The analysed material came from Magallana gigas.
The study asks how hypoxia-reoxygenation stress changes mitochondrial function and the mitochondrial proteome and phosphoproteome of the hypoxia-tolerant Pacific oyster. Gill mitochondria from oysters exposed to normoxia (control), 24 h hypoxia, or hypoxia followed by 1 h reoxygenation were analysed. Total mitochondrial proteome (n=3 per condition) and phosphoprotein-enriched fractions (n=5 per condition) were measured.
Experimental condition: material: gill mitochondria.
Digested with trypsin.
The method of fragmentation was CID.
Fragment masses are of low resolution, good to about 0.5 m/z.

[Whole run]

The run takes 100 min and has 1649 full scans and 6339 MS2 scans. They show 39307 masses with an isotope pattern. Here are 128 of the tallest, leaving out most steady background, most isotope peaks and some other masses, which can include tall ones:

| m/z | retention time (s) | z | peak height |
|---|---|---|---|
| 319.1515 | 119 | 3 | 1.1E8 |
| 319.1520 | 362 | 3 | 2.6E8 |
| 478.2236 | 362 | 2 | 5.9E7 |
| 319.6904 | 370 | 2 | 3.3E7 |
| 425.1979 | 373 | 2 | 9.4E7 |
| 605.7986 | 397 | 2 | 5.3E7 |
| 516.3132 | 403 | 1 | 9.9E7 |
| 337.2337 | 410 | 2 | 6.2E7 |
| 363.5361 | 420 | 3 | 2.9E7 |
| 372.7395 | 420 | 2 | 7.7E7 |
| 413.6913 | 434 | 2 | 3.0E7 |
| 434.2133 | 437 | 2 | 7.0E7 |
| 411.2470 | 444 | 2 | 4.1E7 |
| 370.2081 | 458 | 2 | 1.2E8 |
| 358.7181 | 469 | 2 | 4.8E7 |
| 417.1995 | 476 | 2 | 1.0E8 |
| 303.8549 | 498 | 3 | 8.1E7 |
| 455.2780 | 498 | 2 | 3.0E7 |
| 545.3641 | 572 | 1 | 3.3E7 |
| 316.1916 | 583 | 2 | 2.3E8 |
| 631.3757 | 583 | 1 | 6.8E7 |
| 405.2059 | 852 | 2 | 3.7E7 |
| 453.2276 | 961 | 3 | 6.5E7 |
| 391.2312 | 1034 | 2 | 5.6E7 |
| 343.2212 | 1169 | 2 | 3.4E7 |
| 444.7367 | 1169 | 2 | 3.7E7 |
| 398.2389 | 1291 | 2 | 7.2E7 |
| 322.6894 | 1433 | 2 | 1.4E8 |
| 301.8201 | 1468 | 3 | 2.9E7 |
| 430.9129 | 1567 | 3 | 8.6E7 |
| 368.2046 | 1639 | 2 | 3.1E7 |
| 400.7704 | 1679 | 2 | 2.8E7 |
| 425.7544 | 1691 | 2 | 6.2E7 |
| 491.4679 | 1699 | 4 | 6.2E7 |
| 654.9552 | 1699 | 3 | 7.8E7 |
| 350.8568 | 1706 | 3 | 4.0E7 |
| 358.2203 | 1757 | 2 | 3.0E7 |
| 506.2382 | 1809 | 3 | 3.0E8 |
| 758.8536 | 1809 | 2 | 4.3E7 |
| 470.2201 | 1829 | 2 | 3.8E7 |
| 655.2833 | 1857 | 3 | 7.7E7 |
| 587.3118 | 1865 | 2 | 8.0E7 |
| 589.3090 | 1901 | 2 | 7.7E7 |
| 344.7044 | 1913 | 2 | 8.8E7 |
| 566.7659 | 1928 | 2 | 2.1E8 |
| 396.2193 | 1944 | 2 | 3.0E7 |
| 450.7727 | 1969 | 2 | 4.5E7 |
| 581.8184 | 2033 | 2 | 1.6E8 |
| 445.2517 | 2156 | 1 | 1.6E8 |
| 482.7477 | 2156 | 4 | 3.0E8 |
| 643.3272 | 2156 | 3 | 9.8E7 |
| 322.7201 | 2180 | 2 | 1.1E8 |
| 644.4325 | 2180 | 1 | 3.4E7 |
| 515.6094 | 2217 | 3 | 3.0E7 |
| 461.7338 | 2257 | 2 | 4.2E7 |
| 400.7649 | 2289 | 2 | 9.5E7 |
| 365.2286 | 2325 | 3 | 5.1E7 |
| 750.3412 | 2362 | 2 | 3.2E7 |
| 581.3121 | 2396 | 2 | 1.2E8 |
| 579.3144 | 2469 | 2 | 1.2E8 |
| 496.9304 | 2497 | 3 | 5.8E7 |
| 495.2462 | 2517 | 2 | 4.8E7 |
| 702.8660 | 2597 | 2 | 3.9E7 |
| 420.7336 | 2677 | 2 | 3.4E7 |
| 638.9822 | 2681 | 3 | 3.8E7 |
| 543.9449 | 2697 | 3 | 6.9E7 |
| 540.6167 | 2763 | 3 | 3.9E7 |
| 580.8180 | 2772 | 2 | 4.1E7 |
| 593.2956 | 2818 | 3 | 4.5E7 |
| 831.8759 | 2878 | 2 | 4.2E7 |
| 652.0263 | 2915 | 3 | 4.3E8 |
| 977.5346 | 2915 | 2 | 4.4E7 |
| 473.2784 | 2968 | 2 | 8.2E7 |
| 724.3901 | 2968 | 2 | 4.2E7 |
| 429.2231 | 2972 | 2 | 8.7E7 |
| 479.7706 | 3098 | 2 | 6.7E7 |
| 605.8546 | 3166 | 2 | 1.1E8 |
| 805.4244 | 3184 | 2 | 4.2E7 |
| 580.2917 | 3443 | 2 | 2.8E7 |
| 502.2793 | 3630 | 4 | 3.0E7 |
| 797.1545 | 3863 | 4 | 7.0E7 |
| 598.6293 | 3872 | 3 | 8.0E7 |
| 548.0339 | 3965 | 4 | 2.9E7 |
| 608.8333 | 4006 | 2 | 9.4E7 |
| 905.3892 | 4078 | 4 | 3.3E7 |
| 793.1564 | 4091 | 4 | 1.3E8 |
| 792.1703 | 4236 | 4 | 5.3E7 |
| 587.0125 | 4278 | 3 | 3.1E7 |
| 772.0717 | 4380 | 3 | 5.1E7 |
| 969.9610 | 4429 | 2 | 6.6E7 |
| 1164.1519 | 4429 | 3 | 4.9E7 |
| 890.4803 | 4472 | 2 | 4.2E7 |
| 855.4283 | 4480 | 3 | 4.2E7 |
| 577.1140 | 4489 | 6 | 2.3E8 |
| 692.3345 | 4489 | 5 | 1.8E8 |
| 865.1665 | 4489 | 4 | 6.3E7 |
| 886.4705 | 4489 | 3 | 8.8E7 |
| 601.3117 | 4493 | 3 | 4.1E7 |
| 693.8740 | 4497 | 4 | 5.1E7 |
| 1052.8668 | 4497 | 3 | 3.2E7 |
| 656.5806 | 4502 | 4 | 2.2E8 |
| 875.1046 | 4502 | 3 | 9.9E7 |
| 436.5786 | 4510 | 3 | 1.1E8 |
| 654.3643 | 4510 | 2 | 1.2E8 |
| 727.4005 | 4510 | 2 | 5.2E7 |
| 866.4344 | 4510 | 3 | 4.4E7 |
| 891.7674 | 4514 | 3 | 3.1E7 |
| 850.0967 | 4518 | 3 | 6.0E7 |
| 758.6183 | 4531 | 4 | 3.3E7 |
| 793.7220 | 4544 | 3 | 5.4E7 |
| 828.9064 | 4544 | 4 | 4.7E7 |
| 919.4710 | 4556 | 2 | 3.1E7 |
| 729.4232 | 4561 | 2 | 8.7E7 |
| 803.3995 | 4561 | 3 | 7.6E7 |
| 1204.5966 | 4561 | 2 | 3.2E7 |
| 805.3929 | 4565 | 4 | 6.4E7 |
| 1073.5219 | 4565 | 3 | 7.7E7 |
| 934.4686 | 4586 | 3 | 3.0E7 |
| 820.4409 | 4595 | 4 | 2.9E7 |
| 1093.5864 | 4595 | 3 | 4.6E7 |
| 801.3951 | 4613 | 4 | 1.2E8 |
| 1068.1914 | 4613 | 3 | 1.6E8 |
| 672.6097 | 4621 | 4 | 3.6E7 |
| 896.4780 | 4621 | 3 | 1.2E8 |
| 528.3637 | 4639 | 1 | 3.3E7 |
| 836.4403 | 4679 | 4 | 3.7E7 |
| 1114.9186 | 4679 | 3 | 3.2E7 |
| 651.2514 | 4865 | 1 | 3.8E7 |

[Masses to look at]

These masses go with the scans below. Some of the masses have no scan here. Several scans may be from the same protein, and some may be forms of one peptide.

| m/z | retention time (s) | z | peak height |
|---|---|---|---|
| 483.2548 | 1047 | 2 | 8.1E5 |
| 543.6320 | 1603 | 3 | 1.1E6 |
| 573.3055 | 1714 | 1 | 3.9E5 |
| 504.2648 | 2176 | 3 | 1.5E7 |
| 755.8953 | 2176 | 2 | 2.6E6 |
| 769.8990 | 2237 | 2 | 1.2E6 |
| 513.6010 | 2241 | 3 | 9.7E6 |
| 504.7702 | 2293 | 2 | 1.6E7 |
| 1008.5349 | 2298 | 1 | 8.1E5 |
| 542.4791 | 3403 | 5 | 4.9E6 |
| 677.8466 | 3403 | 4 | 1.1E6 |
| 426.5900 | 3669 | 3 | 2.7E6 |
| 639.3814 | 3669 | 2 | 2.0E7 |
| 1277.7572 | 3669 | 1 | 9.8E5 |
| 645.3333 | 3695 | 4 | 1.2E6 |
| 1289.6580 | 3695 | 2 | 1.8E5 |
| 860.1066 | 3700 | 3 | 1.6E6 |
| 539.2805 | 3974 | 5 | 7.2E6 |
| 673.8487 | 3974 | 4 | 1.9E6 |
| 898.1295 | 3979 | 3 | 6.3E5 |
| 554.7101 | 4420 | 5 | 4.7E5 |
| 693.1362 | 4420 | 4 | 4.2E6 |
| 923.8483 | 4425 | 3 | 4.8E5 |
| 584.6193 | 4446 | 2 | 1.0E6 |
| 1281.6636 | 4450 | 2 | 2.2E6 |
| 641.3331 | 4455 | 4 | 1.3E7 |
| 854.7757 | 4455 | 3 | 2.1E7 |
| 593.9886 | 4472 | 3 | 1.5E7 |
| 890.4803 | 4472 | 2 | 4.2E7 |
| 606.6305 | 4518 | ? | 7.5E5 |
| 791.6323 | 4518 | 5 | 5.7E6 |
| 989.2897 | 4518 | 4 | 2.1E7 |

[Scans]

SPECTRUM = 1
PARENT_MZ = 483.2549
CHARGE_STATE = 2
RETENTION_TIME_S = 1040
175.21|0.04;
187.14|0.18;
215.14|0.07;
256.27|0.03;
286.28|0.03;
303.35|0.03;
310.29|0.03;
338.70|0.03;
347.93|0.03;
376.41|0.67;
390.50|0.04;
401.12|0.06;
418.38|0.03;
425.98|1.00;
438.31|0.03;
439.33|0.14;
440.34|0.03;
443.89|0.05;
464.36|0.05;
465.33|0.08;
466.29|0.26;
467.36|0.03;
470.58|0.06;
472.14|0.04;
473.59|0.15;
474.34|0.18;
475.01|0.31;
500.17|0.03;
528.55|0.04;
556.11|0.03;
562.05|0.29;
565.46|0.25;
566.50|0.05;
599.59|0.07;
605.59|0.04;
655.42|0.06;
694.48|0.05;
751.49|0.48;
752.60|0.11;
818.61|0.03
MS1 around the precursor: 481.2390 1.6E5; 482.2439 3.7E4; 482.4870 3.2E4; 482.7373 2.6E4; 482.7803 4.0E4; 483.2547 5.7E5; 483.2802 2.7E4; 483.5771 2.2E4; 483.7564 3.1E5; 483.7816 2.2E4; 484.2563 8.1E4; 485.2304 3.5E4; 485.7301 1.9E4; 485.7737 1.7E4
Possible identities: no peptide assigned

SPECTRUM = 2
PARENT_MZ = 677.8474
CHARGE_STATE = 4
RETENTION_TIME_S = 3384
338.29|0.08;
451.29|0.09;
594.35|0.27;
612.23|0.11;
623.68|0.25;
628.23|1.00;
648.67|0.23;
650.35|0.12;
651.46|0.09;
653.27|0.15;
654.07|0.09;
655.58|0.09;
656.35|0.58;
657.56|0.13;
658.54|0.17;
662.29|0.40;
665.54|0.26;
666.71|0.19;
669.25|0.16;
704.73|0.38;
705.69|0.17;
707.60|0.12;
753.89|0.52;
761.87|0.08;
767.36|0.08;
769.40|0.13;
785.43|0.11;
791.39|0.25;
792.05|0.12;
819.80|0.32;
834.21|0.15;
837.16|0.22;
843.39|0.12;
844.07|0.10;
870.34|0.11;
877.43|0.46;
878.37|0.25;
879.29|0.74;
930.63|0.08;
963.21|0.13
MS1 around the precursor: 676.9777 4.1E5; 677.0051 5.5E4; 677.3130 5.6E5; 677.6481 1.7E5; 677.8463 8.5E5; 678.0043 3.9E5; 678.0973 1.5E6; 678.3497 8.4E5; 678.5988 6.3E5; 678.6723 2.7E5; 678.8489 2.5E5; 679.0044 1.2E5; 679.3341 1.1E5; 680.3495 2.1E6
Possible identities:
- VTHLSLYDVM(ox)HTPGVAADLSHISTK - almost certain
Peak identities:
b3: 338.29
b4: 451.29
y13^2: 648.67
b12^2: 707.60
y15^2 or y7-18: 767.36
y7: 785.43
y22^3: 791.39
b15^2: 834.21

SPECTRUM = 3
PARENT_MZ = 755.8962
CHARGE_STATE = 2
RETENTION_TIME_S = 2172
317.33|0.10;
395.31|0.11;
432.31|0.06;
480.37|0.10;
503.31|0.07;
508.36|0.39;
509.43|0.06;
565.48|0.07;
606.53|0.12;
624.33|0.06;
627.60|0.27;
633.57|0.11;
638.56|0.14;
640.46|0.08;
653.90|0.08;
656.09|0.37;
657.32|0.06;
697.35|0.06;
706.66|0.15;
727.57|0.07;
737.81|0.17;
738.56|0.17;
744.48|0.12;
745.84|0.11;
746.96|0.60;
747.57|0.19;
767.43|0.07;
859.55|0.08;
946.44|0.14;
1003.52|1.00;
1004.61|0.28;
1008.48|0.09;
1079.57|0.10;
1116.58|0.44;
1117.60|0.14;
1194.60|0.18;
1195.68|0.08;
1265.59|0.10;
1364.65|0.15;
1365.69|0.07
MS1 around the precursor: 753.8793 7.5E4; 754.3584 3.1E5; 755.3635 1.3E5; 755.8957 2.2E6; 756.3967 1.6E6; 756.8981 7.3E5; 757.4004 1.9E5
Possible identities:
- VTGHLGSDQLADAVK - almost certain
Peak identities:
y3: 317.33
b4: 395.31
y4: 432.31
a5: 480.37
y5: 503.31
b5: 508.36
b5 M+1: 509.43
b6: 565.48
y12^2: 627.60
b13^2: 633.57
y13^2: 656.09
y14-18^2: 697.35
y14^2: 706.66
y7: 744.48
precursor-18^2: 746.96
b8: 767.43
y8: 859.55
y9: 946.44
y10: 1003.52
y10 M+1: 1004.61
b10: 1008.48
b11: 1079.57
y11: 1116.58
y11 M+1: 1117.60
b12: 1194.60
b12 M+1: 1195.68
b13: 1265.59
b14: 1364.65
b14 M+1: 1365.69

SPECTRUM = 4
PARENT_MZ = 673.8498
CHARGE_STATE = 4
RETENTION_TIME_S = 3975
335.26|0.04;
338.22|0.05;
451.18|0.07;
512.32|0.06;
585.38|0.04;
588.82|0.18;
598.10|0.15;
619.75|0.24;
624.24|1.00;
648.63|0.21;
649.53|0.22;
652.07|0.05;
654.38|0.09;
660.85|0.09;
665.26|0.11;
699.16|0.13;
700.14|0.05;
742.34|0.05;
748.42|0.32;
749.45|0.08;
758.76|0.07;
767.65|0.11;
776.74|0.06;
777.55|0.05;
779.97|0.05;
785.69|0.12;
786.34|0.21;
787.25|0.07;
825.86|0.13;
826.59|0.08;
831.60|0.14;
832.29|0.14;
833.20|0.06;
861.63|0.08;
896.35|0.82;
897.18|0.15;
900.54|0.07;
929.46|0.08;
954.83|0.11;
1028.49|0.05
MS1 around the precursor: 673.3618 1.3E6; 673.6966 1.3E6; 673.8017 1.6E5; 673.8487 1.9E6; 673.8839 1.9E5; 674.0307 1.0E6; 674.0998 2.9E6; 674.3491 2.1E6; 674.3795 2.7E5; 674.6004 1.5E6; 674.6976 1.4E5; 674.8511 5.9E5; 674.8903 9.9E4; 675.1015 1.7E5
Compared with scan 2, this peptide measures about 15.99 Da lighter. The peaks in common include that scan's b3, b4 and y13^2.
Possible identities:
- VTHLSLYDVMHTPGVAADLSHISTK - almost certain
Peak identities:
y3: 335.26
b3: 338.22
b4: 451.18
y5: 585.38
y17^3: 588.82
y13^2: 648.63
y6-18: 654.38
y14^2 or b12^2: 699.16
y15^2 or b14-18^2: 767.65
y7 or y22^3: 785.69
y23^3: 831.60
b16^2: 861.63
y8: 900.54
b8: 929.46
b18^2: 954.83
b9: 1028.49

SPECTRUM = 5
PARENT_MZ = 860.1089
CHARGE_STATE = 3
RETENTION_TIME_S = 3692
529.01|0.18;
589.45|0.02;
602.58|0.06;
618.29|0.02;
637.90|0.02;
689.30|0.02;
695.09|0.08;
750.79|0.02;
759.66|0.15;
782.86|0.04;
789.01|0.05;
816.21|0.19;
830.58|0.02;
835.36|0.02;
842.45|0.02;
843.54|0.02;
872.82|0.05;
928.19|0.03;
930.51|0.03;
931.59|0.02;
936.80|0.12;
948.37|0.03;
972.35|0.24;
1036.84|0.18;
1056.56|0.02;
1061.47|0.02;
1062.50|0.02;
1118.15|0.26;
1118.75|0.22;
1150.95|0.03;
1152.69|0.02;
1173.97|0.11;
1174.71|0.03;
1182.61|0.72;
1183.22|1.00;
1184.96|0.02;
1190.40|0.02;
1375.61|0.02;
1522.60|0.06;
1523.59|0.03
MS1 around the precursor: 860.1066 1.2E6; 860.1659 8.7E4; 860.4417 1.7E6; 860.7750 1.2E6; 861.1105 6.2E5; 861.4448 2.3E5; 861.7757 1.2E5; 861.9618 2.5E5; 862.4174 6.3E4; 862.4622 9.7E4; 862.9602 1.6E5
Possible identities:
- TIEYEAQLIENAM(ox)PELQSNIKK - almost certain
Peak identities:
y9^2: 529.01
y5: 589.45
y10^2: 602.58
b6-18: 689.30
y12^2: 695.09
y13^2: 759.66
y20^3: 789.01
y14^2: 816.21
y7: 830.58
b7: 835.36
y15^2: 872.82
b8-18: 930.51
y16^2: 936.80
b8: 948.37
y17^2: 972.35
y18^2: 1036.84
y9: 1056.56
b9: 1061.47
b9 M+1: 1062.50
y19^2: 1118.15
b20^2: 1152.69
y20-18^2 or y20-17^2: 1173.97
y20^2: 1182.61
b10: 1190.40
b12: 1375.61
b13: 1522.60
b13 M+1: 1523.59

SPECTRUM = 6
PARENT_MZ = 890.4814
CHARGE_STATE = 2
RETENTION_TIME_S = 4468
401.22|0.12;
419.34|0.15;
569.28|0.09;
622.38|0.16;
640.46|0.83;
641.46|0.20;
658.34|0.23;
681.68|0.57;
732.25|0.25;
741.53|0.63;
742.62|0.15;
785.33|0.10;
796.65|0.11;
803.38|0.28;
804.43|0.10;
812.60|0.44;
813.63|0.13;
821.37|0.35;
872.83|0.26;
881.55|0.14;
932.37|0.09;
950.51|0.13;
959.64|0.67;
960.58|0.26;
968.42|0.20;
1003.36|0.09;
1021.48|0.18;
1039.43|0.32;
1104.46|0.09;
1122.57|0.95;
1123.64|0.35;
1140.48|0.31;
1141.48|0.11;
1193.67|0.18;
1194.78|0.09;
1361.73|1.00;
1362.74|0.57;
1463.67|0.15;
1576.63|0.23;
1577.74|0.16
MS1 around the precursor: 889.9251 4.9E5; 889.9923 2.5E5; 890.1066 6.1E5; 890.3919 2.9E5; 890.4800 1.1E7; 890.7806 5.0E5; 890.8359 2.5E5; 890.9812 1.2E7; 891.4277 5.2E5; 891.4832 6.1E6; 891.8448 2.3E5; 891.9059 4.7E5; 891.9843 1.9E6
Possible identities:
- STETPAAYFATPLLLGK - almost certain
Peak identities:
b4-18: 401.22
b4: 419.34
b6-18: 569.28
y6-18: 622.38
y6: 640.46
y6 M+1: 641.46
b7: 658.34
y13^2: 681.68
y14^2: 732.25
y7: 741.53
y7 M+1: 742.62
y15^2: 796.65
b8-18: 803.38
b8-18 M+1: 804.43
y8: 812.60
y8 M+1: 813.63
b8: 821.37
precursor-18^2: 881.55
b9-18: 950.51
y9: 959.64
y9 M+1: 960.58
b9: 968.42
b10-18: 1021.48
b10: 1039.43
y10: 1122.57
y10 M+1: 1123.64
b11: 1140.48
b11 M+1: 1141.48
y11: 1193.67
y11 M+1: 1194.78
y13: 1361.73
y13 M+1: 1362.74
b14: 1463.67

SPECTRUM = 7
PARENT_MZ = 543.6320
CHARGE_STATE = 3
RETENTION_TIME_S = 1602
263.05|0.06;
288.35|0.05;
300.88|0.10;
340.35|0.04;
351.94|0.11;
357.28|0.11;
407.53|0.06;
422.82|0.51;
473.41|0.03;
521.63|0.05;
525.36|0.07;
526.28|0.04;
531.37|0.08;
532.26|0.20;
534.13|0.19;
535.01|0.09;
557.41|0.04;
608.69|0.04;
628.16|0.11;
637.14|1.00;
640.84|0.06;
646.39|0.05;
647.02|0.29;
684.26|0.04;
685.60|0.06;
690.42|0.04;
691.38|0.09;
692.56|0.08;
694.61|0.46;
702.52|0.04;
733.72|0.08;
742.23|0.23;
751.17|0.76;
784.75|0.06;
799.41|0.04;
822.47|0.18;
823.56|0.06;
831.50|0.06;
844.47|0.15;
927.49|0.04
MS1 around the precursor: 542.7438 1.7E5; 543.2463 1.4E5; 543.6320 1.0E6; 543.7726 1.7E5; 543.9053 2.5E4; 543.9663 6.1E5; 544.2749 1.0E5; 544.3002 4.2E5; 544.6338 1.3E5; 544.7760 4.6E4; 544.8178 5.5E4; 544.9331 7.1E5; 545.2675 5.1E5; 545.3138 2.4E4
Possible identities:
- KLDPNTEETKNLVK - almost certain
Peak identities:
y6^2: 351.94
b3: 357.28
y4: 473.41
y9^2: 531.37
y11-18^2 or y11-17^2: 628.16
y11^2: 637.14
y12^2: 694.61
y6: 702.52
b13^2 or y13-18^2: 742.23
y13^2: 751.17
y7: 831.50
b8: 927.49

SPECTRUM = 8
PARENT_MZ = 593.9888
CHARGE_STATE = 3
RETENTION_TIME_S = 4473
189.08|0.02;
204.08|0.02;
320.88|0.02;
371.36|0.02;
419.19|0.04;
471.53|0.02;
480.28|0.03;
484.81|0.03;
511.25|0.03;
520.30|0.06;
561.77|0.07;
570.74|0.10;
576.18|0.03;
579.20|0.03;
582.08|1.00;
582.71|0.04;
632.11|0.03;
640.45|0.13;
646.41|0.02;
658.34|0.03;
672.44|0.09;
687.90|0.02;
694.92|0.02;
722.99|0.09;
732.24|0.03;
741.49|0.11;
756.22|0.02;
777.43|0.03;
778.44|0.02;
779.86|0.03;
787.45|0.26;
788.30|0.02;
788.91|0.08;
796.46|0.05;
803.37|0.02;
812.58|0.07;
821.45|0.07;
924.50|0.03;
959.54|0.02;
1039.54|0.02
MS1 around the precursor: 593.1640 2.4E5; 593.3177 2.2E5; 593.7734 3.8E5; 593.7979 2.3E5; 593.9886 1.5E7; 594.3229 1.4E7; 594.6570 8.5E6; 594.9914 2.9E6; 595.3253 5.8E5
The same neutral mass as scan 6, in a different charge state and at about the same time. Recurring here: scan 6's b7, b8, b10, y6, y7, y8, y9 and y15^2.
Possible identities:
- STETPAAYFATPLLLGK - almost certain
Peak identities:
b2: 189.08
y2: 204.08
y7^2: 371.36
b4: 419.19
y9^2: 480.28
b9^2: 484.81
b10-18^2: 511.25
b10^2: 520.30
b11^2: 570.74
y6: 640.45
b7: 658.34
y13-18^2: 672.44
y14-18^2: 722.99
y7: 741.49
y15-18^2: 787.45
b15^2: 788.91
y15^2: 796.46
b8-18: 803.37
y8: 812.58
b8: 821.45
y9: 959.54
b10: 1039.54

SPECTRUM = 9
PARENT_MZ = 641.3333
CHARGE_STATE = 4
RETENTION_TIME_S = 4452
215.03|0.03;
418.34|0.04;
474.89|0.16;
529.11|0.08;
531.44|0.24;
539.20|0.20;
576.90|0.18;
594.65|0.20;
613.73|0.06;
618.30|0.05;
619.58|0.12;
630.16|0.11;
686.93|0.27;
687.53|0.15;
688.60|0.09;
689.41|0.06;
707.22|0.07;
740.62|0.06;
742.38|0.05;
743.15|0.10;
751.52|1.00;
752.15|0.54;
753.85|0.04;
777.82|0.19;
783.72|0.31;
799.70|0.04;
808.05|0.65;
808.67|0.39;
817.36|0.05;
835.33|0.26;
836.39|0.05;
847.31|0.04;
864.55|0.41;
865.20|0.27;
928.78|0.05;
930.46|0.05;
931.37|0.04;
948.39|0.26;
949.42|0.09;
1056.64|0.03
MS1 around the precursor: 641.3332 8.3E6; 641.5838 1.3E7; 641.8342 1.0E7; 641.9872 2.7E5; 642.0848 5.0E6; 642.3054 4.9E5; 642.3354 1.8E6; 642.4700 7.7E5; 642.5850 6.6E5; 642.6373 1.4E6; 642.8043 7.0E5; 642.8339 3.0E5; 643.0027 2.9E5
Against scan 5, this peptide measures about 16.00 Da lighter. Recurring here: scan 5's b7, b8, y9 and y9^2. Shifted by that mass, divided by the ion's charge: scan 5's y10^2 to 594.65, y12^2 to 686.93, y13^2 to 751.52, y14^2 to 808.05, y15^2 to 864.55.
Possible identities:
- TIEYEAQLIENAMPELQSNIKK - highly likely
Peak identities:
b2: 215.03
b8^2: 474.89
y9^2: 529.11
b9^2: 531.44
y14^3: 539.20
y15^3: 576.90
y10^2: 594.65
b5-18: 618.30
y16^3: 619.58
y11^2: 630.16
y12^2: 686.93
b6: 707.22
y19^3: 740.62
y13-18^2: 742.38
y13^2: 751.52
b13^2: 753.85
y20^3: 783.72
y14^2: 808.05
b7-18: 817.36
b7: 835.33
b7 M+1: 836.39
y15^2: 864.55
y16^2: 928.78
b8-18: 930.46
b8: 948.39
b8 M+1: 949.42
y9: 1056.64

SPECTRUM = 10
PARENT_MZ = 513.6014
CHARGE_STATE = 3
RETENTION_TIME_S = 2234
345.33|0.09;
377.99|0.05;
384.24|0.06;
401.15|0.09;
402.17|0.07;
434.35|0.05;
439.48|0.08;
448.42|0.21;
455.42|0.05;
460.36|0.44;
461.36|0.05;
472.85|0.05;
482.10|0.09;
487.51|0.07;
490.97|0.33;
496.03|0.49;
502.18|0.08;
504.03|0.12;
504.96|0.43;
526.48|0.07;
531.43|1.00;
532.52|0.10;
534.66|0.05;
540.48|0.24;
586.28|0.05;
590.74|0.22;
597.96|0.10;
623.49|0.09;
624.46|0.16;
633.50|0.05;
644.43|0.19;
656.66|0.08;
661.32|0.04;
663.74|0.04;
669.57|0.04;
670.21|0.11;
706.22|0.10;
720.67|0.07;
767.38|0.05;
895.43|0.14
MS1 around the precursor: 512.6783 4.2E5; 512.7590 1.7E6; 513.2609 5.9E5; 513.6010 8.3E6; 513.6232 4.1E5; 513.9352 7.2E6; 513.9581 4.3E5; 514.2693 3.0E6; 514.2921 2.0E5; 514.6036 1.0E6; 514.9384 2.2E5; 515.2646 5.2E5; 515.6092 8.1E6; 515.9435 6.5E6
Possible identities:
- VTGHLGSDQLADAVR - almost certain
Peak identities:
y3: 345.33
b8^2: 384.24
b9-18^2: 439.48
b9^2: 448.42
y4: 460.36
y4 M+1: 461.36
b10-18^2: 496.03
b10^2: 504.96
y5: 531.43
y5 M+1: 532.52
b11^2: 540.48
b12^2: 597.96
b13-18^2 or a7: 624.46
b13^2: 633.50
y6: 644.43
y13^2: 670.21
y14^2: 720.67
b8: 767.38
b9: 895.43

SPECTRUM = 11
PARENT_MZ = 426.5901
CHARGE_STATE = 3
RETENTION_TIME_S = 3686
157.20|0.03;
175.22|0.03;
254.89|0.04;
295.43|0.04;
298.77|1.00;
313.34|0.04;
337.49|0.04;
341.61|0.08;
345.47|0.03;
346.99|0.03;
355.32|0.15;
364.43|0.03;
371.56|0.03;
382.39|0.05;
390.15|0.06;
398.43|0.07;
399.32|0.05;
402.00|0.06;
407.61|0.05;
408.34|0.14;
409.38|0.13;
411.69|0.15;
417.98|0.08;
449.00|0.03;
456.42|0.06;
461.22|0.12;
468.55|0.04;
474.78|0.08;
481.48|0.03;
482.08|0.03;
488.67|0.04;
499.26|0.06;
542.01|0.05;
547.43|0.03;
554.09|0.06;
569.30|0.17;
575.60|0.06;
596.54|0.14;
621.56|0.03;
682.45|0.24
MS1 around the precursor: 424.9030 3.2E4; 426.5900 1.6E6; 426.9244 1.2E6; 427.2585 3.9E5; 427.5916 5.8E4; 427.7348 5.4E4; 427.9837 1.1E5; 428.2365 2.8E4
Possible identities:
- GADLVLIPAGVPR - almost certain
Peak identities:
y1: 175.22
y6^2: 298.77
y7^2: 355.32
y8^2: 411.69
b5: 456.42
y9^2: 461.22
y5: 499.26
b6: 569.30
y11^2: 575.60
y6: 596.54
b7: 682.45

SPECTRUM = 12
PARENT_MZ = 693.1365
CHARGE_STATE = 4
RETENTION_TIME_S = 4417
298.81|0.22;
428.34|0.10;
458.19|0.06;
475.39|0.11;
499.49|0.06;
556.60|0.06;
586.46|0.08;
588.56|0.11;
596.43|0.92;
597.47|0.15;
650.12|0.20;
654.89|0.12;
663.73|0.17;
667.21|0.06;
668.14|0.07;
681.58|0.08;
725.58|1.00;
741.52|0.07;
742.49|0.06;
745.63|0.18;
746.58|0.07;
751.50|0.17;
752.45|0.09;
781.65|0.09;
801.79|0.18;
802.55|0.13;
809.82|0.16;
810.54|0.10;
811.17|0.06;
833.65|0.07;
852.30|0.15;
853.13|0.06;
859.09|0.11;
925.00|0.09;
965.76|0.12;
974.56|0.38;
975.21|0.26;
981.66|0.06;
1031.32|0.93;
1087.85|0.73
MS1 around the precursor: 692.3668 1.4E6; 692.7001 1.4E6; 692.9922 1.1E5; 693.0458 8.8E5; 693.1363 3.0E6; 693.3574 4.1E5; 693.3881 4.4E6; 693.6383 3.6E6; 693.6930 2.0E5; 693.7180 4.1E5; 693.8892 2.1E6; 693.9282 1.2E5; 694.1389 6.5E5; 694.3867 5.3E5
Against scan 11, the neutral mass is about 1491.77 Da heavier. Shared peaks include that scan's y5, y6 and y6^2.
Possible identities:
- VTGHLGSDQLADAVKGADLVLIPAGVPR - highly likely
Peak identities:
y6^2: 298.81
y4: 428.34
y5: 499.49
y6: 596.43
y6 M+1: 597.47
b20^3: 650.12
b22^3: 725.58
b24^3: 781.65
b17^2: 811.17
b26^3: 833.65
b19^2: 925.00
b20-18^2: 965.76
b20^2: 974.56
b21^2: 1031.32
b22^2: 1087.85

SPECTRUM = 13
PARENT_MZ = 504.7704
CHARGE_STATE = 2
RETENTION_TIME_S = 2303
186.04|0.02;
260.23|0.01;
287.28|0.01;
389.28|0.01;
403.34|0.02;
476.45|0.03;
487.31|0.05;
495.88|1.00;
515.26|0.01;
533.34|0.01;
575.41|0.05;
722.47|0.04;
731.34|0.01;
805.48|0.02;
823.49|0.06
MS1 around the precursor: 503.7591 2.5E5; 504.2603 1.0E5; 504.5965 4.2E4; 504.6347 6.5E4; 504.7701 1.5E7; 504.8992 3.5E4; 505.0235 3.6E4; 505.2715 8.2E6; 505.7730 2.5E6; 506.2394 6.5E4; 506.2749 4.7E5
Possible identities:
- ANTFVSELK - almost certain
Peak identities:
y2: 260.23
y3: 389.28
y7-18^2: 403.34
y4: 476.45
precursor-18^2: 495.88
b5: 533.34
y5: 575.41
y6: 722.47
y7-18: 805.48
y7: 823.49

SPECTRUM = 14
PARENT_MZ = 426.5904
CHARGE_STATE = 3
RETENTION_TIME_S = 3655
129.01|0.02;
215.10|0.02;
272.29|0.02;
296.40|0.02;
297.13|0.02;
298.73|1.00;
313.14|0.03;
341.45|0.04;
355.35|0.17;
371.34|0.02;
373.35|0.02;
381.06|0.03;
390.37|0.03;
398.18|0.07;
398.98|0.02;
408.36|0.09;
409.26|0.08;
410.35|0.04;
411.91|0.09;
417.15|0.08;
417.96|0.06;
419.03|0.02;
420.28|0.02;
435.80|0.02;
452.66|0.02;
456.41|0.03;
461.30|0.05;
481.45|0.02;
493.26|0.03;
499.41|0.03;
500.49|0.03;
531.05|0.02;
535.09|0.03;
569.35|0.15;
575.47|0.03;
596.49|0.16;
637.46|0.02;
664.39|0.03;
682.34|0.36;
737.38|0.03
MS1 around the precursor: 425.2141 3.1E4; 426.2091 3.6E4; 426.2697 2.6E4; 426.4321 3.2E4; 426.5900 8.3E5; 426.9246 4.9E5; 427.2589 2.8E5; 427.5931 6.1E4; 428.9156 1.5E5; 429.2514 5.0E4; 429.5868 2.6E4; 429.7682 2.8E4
Same precursor as scan 11. Shared peaks include scan 11's b7, y5, y6, y6^2, y7^2, y8^2, y9^2 and y11^2.
Possible identities:
- GADLVLIPAGVPR - almost certain
Peak identities:
y2: 272.29
y6^2: 298.73
y7^2: 355.35
y3: 371.34
b8^2: 390.37
y8^2: 411.91
b9-18^2: 417.15
b5: 456.41
y9^2: 461.30
y5-18: 481.45
y5: 499.41
b6: 569.35
y11^2: 575.47
y6: 596.49
b7: 682.34

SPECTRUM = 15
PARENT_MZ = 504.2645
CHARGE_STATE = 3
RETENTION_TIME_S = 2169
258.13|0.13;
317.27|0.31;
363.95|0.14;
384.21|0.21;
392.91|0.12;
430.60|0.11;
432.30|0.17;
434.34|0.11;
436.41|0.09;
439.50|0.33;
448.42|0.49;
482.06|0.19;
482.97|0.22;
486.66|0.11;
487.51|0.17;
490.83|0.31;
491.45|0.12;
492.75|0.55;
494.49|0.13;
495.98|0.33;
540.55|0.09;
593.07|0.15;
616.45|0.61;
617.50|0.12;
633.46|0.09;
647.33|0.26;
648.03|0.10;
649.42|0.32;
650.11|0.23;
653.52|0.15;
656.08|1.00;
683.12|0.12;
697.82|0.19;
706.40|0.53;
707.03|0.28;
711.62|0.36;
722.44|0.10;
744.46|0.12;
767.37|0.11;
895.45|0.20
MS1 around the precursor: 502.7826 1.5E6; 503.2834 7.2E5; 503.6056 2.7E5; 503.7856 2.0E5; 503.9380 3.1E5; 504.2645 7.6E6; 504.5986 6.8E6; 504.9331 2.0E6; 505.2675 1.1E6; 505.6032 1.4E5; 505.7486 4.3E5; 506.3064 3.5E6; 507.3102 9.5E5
Same neutral mass as scan 3, in a different charge state and at about the same time. Recurring here: that scan's b8, b13^2, y3, y4, y7, y13^2 and y14^2.
Possible identities:
- VTGHLGSDQLADAVK - almost certain
Peak identities:
b3: 258.13
y3: 317.27
y7-18^2: 363.95
b8^2: 384.21
y8^2: 430.60
y4: 432.30
b9-18^2: 439.50
b9^2: 448.42
b10-18^2: 495.98
b11^2: 540.55
y6: 616.45
y6 M+1: 617.50
b13^2: 633.46
y13^2: 656.08
b14^2: 683.12
y14^2: 706.40
y7: 744.46
b8: 767.37
b9: 895.45

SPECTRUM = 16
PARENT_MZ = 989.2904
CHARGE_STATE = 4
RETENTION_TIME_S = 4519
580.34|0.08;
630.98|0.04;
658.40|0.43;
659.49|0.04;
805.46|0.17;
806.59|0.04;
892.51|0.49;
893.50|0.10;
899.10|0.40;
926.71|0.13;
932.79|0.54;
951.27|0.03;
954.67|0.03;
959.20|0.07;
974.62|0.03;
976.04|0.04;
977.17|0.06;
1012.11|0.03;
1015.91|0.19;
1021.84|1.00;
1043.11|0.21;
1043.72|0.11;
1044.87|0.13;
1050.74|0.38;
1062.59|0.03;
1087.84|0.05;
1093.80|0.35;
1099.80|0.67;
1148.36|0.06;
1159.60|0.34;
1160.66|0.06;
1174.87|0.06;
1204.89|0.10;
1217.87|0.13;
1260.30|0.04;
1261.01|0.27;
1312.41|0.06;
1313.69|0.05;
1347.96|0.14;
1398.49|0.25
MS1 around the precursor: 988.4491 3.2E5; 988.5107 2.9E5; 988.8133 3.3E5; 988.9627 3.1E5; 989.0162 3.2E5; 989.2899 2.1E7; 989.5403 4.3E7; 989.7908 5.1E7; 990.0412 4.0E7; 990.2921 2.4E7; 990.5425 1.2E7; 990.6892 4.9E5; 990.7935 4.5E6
Possible identities:
- GLDVDKINVPVIGGHSGVTIIPLLSQATPAVSFPQEER - highly likely
Peak identities:
y10^2: 580.34
y11^2: 630.98
y5: 658.40
y5 M+1: 659.49
y6: 805.46
y6 M+1: 806.59
y7: 892.51
y7 M+1: 893.50
b27^3: 899.10
b28^3: 932.79
b9: 954.67
y8-17: 974.62
b31^3: 1021.84
b21^2: 1043.11
b32^3: 1050.74
y9: 1062.59
b23^2: 1148.36
y10: 1159.60
y10 M+1: 1160.66
b24^2: 1204.89
b36^3 or y35-18^3: 1217.87
b37^3: 1261.01
b26^2: 1312.41
y12-18: 1313.69
b27^2: 1347.96
b28^2: 1398.49

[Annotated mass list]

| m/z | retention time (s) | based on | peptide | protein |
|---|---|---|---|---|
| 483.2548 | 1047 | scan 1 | not assigned | - |
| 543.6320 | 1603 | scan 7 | KLDPNTEETKNLVK | Elongation factor 1-gamma (A0A8W8I0T1) |
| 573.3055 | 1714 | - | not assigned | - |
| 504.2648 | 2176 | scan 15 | VTGHLGSDQLADAVK | a variant or close relative of Malate dehydrogenase, mitochondrial (A0A8W8K8K1) |
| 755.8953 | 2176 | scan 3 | VTGHLGSDQLADAVK | a variant or close relative of Malate dehydrogenase, mitochondrial (A0A8W8K8K1) |
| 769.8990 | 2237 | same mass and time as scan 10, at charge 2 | VTGHLGSDQLADAVR | Malate dehydrogenase, mitochondrial (A0A8W8K8K1) |
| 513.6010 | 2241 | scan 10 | VTGHLGSDQLADAVR | Malate dehydrogenase, mitochondrial (A0A8W8K8K1) |
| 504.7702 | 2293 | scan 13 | ANTFVSELK | Malate dehydrogenase, mitochondrial (A0A8W8K8K1) |
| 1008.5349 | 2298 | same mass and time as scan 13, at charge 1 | ANTFVSELK | Malate dehydrogenase, mitochondrial (A0A8W8K8K1) |
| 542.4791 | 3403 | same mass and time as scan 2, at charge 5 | VTHLSLYDVM(ox)HTPGVAADLSHISTK | Malate dehydrogenase, mitochondrial (A0A8W8K8K1) |
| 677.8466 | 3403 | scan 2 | VTHLSLYDVM(ox)HTPGVAADLSHISTK | Malate dehydrogenase, mitochondrial (A0A8W8K8K1) |
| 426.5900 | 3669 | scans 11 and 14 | GADLVLIPAGVPR | Malate dehydrogenase, mitochondrial (A0A8W8K8K1) |
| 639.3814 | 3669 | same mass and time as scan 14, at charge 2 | GADLVLIPAGVPR | Malate dehydrogenase, mitochondrial (A0A8W8K8K1) |
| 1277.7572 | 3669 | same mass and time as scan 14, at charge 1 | GADLVLIPAGVPR | Malate dehydrogenase, mitochondrial (A0A8W8K8K1) |
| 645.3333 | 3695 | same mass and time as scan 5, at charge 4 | TIEYEAQLIENAM(ox)PELQSNIKK | Malate dehydrogenase, mitochondrial (A0A8W8K8K1) |
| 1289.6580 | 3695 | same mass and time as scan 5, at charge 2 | TIEYEAQLIENAM(ox)PELQSNIKK | Malate dehydrogenase, mitochondrial (A0A8W8K8K1) |
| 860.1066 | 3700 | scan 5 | TIEYEAQLIENAM(ox)PELQSNIKK | Malate dehydrogenase, mitochondrial (A0A8W8K8K1) |
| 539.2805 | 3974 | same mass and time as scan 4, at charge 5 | VTHLSLYDVMHTPGVAADLSHISTK | Malate dehydrogenase, mitochondrial (A0A8W8K8K1) |
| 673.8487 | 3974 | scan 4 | VTHLSLYDVMHTPGVAADLSHISTK | Malate dehydrogenase, mitochondrial (A0A8W8K8K1) |
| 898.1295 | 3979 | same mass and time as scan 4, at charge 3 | VTHLSLYDVMHTPGVAADLSHISTK | Malate dehydrogenase, mitochondrial (A0A8W8K8K1) |
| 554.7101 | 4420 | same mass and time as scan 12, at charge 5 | VTGHLGSDQLADAVKGADLVLIPAGVPR | a variant or close relative of Malate dehydrogenase, mitochondrial (A0A8W8K8K1) |
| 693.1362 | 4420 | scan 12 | VTGHLGSDQLADAVKGADLVLIPAGVPR | a variant or close relative of Malate dehydrogenase, mitochondrial (A0A8W8K8K1) |
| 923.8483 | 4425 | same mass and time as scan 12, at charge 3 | VTGHLGSDQLADAVKGADLVLIPAGVPR | a variant or close relative of Malate dehydrogenase, mitochondrial (A0A8W8K8K1) |
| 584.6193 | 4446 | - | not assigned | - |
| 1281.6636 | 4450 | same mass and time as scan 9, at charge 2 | TIEYEAQLIENAMPELQSNIKK | Malate dehydrogenase, mitochondrial (A0A8W8K8K1) |
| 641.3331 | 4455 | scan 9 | TIEYEAQLIENAMPELQSNIKK | Malate dehydrogenase, mitochondrial (A0A8W8K8K1) |
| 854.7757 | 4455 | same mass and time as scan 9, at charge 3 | TIEYEAQLIENAMPELQSNIKK | Malate dehydrogenase, mitochondrial (A0A8W8K8K1) |
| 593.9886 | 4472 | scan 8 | STETPAAYFATPLLLGK | Malate dehydrogenase, mitochondrial (A0A8W8K8K1) |
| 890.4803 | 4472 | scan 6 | STETPAAYFATPLLLGK | Malate dehydrogenase, mitochondrial (A0A8W8K8K1) |
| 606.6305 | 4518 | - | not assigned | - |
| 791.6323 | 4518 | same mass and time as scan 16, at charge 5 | GLDVDKINVPVIGGHSGVTIIPLLSQATPAVSFPQEER | Malate dehydrogenase, mitochondrial (A0A8W8K8K1) |
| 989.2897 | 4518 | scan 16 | GLDVDKINVPVIGGHSGVTIIPLLSQATPAVSFPQEER | Malate dehydrogenase, mitochondrial (A0A8W8K8K1) |

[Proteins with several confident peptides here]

- Scans 2, 3, 4, 5, 6, 8, 9, 10, 11, 12, 13, 14, 15 and 16: 9 peptides of Malate dehydrogenase, mitochondrial (A0A8W8K8K1, Magallana gigas) or of its close relatives.